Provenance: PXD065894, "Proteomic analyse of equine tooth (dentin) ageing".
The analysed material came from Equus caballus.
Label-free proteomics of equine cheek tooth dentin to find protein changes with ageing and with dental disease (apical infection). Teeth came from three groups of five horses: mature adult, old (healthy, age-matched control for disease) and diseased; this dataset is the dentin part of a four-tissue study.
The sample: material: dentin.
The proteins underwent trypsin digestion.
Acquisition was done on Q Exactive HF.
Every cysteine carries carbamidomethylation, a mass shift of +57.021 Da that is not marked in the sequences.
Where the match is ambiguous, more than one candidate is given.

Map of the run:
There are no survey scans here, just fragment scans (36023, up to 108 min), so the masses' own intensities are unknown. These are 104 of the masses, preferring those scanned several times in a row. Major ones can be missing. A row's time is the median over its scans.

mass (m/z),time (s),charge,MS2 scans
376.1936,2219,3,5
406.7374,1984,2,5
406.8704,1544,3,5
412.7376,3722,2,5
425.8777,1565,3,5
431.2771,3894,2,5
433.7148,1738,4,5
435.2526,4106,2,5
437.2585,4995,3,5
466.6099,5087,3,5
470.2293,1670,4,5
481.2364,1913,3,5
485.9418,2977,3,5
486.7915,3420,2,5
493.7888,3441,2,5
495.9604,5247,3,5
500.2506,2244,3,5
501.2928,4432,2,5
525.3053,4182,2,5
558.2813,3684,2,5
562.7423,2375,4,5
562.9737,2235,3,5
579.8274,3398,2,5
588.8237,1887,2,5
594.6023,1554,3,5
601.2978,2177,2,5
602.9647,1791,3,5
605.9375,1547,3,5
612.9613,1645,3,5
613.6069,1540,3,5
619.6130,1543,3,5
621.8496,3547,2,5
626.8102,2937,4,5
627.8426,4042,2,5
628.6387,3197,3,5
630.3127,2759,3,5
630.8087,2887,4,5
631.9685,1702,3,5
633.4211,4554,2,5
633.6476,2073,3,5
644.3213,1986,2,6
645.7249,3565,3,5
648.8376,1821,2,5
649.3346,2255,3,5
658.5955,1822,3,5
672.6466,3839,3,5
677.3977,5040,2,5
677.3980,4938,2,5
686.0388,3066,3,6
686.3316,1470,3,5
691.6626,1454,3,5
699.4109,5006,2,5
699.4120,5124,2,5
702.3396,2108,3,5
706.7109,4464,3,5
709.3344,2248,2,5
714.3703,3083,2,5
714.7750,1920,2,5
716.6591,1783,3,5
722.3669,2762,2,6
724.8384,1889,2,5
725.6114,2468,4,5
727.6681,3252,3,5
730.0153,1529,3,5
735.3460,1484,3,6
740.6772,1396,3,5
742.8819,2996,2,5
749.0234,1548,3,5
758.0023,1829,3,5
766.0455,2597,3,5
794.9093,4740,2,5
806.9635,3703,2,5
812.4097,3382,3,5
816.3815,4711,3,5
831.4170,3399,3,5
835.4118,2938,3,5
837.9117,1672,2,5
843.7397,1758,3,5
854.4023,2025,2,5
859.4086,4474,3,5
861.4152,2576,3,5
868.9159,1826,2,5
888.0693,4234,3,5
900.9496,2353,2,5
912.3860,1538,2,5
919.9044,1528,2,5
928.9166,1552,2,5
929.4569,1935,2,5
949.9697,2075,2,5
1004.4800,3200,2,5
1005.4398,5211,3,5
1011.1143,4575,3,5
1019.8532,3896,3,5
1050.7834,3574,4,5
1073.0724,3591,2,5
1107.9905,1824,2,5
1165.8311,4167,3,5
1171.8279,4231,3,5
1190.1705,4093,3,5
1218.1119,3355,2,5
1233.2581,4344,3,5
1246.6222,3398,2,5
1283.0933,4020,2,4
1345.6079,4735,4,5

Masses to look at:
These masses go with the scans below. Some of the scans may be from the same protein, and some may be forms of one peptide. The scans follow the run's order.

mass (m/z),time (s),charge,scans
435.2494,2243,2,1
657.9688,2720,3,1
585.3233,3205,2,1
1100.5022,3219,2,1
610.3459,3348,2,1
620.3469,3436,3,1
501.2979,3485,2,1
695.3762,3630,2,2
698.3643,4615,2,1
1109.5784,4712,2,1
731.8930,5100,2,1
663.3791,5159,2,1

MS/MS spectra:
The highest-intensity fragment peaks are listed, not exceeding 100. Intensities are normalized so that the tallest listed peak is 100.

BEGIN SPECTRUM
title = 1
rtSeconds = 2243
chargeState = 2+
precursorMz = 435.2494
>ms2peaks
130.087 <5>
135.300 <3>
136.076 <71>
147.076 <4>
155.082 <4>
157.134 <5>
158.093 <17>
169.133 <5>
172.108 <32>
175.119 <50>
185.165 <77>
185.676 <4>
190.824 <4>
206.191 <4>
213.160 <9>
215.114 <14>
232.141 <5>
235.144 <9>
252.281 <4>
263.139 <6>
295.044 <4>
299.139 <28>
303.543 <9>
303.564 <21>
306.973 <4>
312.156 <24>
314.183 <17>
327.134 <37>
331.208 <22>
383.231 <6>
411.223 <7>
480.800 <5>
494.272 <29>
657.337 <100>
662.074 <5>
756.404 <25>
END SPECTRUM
Proposed peptide: IVYYVGR (confidence 99%)
Source protein: Transforming growth factor beta-1 proprotein (TGFB1, O19011)
What each peak is: 657.337 y5, 185.165 a2, 136.076 imm(Y), 175.119 y1, 327.134 YY internal, 494.272 y4, 299.139 YY-CO internal, 756.404 y6, 331.208 y3, 314.183 y3-NH3, 158.093 y1-NH3, 215.114 y2-NH3, 235.144 VY-CO internal, 213.160 b2, 263.139 VY internal, 232.141 y2

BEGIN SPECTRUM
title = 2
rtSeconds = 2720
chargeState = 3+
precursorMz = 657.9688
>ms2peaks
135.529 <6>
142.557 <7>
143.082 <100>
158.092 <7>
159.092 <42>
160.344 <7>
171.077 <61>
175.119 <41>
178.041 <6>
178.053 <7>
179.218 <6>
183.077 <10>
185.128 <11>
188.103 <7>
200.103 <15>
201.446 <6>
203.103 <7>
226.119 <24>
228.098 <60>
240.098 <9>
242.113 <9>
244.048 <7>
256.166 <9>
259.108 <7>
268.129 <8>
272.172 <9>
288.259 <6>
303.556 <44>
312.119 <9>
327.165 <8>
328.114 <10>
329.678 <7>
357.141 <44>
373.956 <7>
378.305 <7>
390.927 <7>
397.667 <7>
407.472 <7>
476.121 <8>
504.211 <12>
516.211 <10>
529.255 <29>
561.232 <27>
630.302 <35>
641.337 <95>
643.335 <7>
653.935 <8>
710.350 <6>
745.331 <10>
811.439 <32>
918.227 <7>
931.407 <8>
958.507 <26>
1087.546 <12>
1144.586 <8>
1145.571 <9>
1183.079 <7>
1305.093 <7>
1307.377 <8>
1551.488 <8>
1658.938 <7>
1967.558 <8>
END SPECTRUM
Proposed peptide: PQTLDTEQQWDTPCPR (confidence 99%)
Source protein: Olfactomedin like 3 (OLFML3, A0A5F5PWX1)
What each peak is: 159.092 imm(W), 175.119 y1, 630.302 y5, 529.255 y4, 226.119 b2, 745.331 y6, 272.172 y2, 931.407 y7, 327.165 b3, 158.092 y1-NH3

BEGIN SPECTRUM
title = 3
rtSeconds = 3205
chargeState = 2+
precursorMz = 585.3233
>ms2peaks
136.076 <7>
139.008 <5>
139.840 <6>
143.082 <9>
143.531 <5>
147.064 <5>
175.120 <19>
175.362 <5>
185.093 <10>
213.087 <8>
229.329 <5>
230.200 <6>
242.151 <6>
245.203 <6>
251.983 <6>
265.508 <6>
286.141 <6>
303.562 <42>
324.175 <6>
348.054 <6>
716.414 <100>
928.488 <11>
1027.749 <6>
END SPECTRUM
Proposed peptide: AAVPDPMLLSR (confidence 70%)
Source protein: Transforming growth factor beta-1 proprotein (TGFB1, O19011), if the peptide is right
What each peak is: 716.414 y6, 175.120 y1, 928.488 y8, 185.093 PD-CO internal, 143.082 b2, 213.087 PD internal, 242.151 b3

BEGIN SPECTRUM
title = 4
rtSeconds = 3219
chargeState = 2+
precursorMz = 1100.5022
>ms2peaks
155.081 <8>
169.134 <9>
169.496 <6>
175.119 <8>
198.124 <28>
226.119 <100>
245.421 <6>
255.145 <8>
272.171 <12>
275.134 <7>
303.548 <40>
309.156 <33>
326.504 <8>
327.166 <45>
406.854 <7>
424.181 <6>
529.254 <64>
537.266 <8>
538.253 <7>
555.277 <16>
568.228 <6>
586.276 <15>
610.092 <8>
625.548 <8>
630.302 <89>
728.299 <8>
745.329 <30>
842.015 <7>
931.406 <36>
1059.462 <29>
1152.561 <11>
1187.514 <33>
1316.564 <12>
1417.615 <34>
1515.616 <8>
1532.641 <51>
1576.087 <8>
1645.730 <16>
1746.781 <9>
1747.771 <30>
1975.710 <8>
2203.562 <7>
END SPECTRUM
Relative to scan 2, this peptide measures about 228.11 Da heavier. Recurring here: that scan's y1, y2, y4, y5, y6 and y7. Moved by the same mass: scan 2's b3 to 555.277 (b5 here).
Proposed peptide: LDPQTLDTEQQWDTPCPR (confidence 99%)
Source protein: Olfactomedin like 3 (OLFML3, A0A5F5PWX1)
What each peak is: 226.119 PQ internal, 630.302 y5, 529.254 y4, 1532.641 y12, 327.166 PQT internal, 931.406 y7, 1417.615 y11, 309.156 PQT-H2O internal, 1187.514 y9, 745.329 y6, 1059.462 y8, 198.124 PQ-CO internal, 555.277 b5, 1645.730 y13, 272.171 y2, 1316.564 y10, 1746.781 y14, 175.119 y1, 728.299 y6-NH3, 255.145 y2-NH3, 1515.616 y12-NH3, 537.266 b5-H2O, 538.253 b5-NH3

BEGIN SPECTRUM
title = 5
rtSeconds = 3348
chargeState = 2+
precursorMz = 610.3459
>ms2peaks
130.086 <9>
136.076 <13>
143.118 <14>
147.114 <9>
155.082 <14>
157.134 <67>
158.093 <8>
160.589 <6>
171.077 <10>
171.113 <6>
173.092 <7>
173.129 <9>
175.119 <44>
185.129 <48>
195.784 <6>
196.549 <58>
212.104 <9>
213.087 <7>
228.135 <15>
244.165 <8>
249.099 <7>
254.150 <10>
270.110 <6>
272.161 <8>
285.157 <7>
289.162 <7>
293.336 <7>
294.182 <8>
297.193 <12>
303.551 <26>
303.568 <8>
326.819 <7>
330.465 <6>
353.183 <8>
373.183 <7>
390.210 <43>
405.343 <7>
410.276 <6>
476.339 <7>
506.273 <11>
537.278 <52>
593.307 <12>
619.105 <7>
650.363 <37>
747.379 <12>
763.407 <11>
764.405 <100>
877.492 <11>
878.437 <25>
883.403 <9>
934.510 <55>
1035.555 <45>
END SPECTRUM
Proposed peptide: LATGINLFTNR (confidence 99%)
Source protein: Complement component C8 beta chain (C8B, A0A3Q2LBD1)
What each peak is: 764.405 y6, 157.134 a2, 934.510 y8, 537.278 y4, 185.129 b2, 1035.555 y9, 175.119 y1, 390.210 y3, 650.363 y5, 228.135 IN internal, 143.118 GI-CO internal, 155.082 AT-H2O internal, 747.379 y6-NH3, 877.492 y7, 254.150 TGI-H2O internal, 158.093 y1-NH3, 272.161 TGI internal, 173.092 AT internal, 373.183 y3-NH3, 289.162 y2, 285.157 GIN internal, 171.113 GI internal

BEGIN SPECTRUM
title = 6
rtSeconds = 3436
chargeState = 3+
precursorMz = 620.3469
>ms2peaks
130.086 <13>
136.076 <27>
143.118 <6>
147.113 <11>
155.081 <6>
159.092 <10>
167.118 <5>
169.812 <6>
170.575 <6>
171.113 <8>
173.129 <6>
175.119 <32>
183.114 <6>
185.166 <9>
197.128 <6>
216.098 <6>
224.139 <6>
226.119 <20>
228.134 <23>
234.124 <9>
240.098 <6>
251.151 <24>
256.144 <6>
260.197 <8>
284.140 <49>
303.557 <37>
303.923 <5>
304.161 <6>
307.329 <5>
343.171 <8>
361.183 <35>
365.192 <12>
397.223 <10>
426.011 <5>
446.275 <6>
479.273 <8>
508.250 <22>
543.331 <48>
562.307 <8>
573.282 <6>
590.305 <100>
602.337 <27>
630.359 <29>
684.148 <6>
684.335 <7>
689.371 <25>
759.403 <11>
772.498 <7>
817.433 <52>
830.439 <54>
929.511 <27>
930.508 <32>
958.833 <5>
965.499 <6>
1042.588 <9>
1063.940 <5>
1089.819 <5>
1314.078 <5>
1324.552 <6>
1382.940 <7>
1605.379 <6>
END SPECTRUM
Proposed peptide: LHGGPQVQLVAESPWLK (confidence 99%)
Source protein: C4a anaphylatoxin (LOC100059239, A0A9L0R7H5)
What each peak is: 590.305 b6, 830.439 y7, 817.433 b8, 284.140 PW internal, 543.331 y4, 930.508 b9, 630.359 y5, 929.511 y8, 689.371 b7, 251.151 b2, 228.134 QV internal, 226.119 PQ internal, 130.086 y1-NH3, 365.192 b4, 147.113 y1, 759.403 y6, 159.092 imm(W), 397.223 PWL internal, 1042.588 y9, 260.197 y2, 562.307 a6, 171.113 VA internal, 446.275 y3, 573.282 b6-NH3, 155.081 GP internal, 256.144 PW-CO internal, 143.118 VA-CO internal

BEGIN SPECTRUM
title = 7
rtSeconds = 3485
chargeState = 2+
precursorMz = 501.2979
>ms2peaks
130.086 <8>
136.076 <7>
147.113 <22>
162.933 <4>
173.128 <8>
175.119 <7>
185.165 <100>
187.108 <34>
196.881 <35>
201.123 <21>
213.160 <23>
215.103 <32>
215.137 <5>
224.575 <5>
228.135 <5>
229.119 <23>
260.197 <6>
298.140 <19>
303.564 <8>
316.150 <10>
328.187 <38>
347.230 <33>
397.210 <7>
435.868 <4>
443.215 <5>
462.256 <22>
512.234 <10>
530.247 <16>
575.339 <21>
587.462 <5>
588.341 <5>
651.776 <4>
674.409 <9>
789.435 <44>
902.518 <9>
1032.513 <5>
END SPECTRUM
Proposed peptide: VLDVLDSIK (confidence 99%)
Source protein: Carbonic anhydrase (CA2, F6YS25)
What each peak is: 185.165 a2, 789.435 y7, 328.187 b3, 187.108 DV-CO internal, 347.230 y3, 215.103 DV internal, 229.119 LD internal, 213.160 b2, 462.256 y4, 147.113 y1, 201.123 SI internal, 575.339 y5, 298.140 LDS-H2O internal, 316.150 LDS internal, 902.518 y8, 674.409 y6, 130.086 y1-NH3, 173.128 SI-CO internal, 260.197 y2, 443.215 DVLD internal

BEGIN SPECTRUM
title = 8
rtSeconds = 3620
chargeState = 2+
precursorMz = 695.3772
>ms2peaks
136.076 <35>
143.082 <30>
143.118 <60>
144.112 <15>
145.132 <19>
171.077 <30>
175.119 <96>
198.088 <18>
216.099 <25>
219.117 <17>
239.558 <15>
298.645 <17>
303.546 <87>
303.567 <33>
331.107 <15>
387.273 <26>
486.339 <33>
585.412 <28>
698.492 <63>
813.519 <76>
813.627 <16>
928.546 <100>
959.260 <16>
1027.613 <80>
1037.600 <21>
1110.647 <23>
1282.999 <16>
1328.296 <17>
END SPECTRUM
Proposed peptide: NTM[Oxidation]VDDLVVLVR (confidence 99%)
Source protein: Complement component C8 beta chain (C8B, A0A3Q2LBD1)
What each peak is: 928.546 y8, 175.119 y1, 1027.613 y9, 813.519 y7, 698.492 y6, 486.339 y4, 585.412 y5, 387.273 y3, 216.099 b2, 1110.647 y10-CH4SO, 198.088 b2-H2O

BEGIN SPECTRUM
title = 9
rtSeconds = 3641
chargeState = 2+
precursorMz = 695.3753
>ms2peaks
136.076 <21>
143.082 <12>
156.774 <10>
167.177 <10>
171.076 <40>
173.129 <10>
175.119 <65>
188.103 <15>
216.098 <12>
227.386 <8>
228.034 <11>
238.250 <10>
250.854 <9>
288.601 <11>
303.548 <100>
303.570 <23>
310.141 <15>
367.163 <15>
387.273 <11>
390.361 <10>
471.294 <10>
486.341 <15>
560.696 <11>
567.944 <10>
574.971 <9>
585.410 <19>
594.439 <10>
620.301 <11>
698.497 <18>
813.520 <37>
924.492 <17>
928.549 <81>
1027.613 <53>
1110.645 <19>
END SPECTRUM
Same precursor as scan 8 and at about the same time. The peaks in common include that scan's y1, y3, y4, y5, y6, y7, y8 and y9.
Proposed peptide: NTM[Oxidation]VDDLVVLVR (confidence 99%)
Source protein: Complement component C8 beta chain (C8B, A0A3Q2LBD1)
What each peak is: 928.549 y8, 175.119 y1, 1027.613 y9, 813.520 y7, 585.410 y5, 698.497 y6, 486.341 y4, 188.103 a2, 216.098 b2, 387.273 y3

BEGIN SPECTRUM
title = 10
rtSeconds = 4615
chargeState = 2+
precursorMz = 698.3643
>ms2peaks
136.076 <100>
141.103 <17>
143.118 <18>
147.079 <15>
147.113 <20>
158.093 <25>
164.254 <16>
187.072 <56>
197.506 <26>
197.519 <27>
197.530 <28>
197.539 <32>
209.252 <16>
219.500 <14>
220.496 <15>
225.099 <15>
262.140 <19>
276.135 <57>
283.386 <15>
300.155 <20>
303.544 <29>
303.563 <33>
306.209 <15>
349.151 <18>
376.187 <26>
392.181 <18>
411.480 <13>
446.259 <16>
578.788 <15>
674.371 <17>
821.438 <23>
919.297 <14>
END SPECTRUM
Proposed peptide: GEFQLFLDALDK (confidence 99%)
Source protein: Carbonic anhydrase 3 (CA3, P07450)
What each peak is: 187.072 b2, 821.438 y7, 147.113 y1, 262.140 y2, 674.371 y6, 446.259 y4

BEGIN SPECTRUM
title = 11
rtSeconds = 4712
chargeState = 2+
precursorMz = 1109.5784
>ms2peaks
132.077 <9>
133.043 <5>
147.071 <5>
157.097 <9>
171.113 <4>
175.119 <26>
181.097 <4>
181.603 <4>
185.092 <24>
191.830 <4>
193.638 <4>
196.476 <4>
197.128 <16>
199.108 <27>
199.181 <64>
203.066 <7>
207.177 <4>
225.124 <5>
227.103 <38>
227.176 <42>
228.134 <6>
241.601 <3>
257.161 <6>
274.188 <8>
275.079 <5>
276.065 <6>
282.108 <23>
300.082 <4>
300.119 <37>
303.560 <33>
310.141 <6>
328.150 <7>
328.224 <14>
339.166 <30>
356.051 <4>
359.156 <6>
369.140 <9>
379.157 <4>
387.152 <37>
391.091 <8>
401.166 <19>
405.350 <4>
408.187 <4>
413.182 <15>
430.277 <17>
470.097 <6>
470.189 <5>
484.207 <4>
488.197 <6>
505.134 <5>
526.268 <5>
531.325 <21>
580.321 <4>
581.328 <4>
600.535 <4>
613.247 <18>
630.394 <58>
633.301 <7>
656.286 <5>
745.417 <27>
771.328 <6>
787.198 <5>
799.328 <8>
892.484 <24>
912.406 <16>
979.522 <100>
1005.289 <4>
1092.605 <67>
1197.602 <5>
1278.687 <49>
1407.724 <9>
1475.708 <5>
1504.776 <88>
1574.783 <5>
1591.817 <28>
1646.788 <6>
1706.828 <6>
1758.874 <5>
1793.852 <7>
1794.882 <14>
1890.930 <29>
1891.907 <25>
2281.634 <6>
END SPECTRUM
Proposed peptide: LLTPSDSPEWLSFDVTGVVR (confidence 99%)
Source protein: Transforming growth factor beta-1 proprotein (TGFB1, O19011)
What each peak is: 979.522 y9, 1504.776 y13, 1092.605 y10, 199.181 a2, 630.394 y6, 1278.687 y11, 227.176 b2, 227.103 PE internal, 300.119 PSD internal, 387.152 PSDS internal, 1890.930 y17, 1591.817 y14, 745.417 y7, 199.108 TP internal, 175.119 y1, 892.484 y8, 185.092 PS internal, 282.108 PSD-H2O internal, 531.325 y5, 401.166 TPSD internal, 613.247 PSDSPE internal, 430.277 y4, 413.182 PEW internal, 328.224 b3, 157.097 GV internal, 1407.724 y12, 274.188 y2, 203.066 SD internal, 1793.852 y16, 1706.828 y15, 257.161 y2-NH3, 526.268 PEWL internal, 1574.783 y14-NH3, 181.097 TP-H2O internal, 171.113 TP-CO internal, 484.207 PSDSP internal

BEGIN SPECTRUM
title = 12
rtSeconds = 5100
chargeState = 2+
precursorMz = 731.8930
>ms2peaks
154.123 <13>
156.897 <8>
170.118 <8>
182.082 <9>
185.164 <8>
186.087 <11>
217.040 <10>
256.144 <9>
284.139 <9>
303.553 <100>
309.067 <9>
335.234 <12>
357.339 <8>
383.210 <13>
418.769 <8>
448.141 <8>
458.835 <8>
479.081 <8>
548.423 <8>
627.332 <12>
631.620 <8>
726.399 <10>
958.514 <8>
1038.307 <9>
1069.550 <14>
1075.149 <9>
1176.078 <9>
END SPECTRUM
Proposed peptide: VPFPWVGTGQLVY (confidence 90%)
Source protein: Olfactomedin like 3 (OLFML3, A0A5F5PWX1)
What each peak is: 1069.550 b10, 627.332 b5, 726.399 b6, 182.082 y1

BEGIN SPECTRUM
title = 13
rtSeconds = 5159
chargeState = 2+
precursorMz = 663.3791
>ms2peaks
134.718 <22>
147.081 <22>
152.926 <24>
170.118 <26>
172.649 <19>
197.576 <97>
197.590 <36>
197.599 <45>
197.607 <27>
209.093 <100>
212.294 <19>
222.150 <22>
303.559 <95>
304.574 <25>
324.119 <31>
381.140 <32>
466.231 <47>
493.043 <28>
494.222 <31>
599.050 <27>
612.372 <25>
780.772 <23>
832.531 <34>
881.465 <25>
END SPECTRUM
Proposed peptide: [Gln->pyro-Glu]-QPDGLAVVGVFLK (confidence 60%); [Gln->pyro-Glu]-QPDGIAVVGVFLK (confidence 25%)
Source protein: Carbonic anhydrase (CA2, F6YS25)
What each peak is, taking the likeliest candidate: 209.093 b2, 466.231 a5, 832.531 y8, 381.140 b4, 494.222 b5, 324.119 b3

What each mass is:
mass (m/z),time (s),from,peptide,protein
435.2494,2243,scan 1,IVYYVGR,TGFB1
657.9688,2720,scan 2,PQTLDTEQQWDTPCPR,OLFML3
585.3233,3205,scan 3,AAVPDPMLLSR (uncertain),"TGFB1, if the peptide is right"
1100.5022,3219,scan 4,LDPQTLDTEQQWDTPCPR,OLFML3
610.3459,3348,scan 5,LATGINLFTNR,C8B
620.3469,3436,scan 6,LHGGPQVQLVAESPWLK,C4a anaphylatoxin (A0A9L0R7H5)
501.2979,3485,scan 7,VLDVLDSIK,CA2
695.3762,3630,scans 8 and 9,NTM[Oxidation]VDDLVVLVR,C8B
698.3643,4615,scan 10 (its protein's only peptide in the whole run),GEFQLFLDALDK,CA3 (rests on one peptide)
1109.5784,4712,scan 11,LLTPSDSPEWLSFDVTGVVR,TGFB1
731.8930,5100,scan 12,VPFPWVGTGQLVY,OLFML3
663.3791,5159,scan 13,[Gln->pyro-Glu]-QPDGLAVVGVFLK (I or L uncertain),CA2

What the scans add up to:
- Scans 1 and 11: 2 peptides of Transforming growth factor beta-1 proprotein (TGFB1, O19011). These scans cover residues 186-205 and 366-372 of its 390 residues. Scan 3 may belong here too.
- Scans 2, 4 and 12: 3 peptides of Olfactomedin like 3 (OLFML3, A0A5F5PWX1). These scans cover residues 183-195 and 281-298 of its 386 residues.
- Scans 5, 8 and 9: 2 peptides of Complement component C8 beta chain (C8B, A0A3Q2LBD1). These scans cover residues 175-185 and 417-428 of its 590 residues.
- Scans 7 and 13: 2 peptides of Carbonic anhydrase (CA2, F6YS25). These scans cover residues 225-237 and 248-256 of its 349 residues.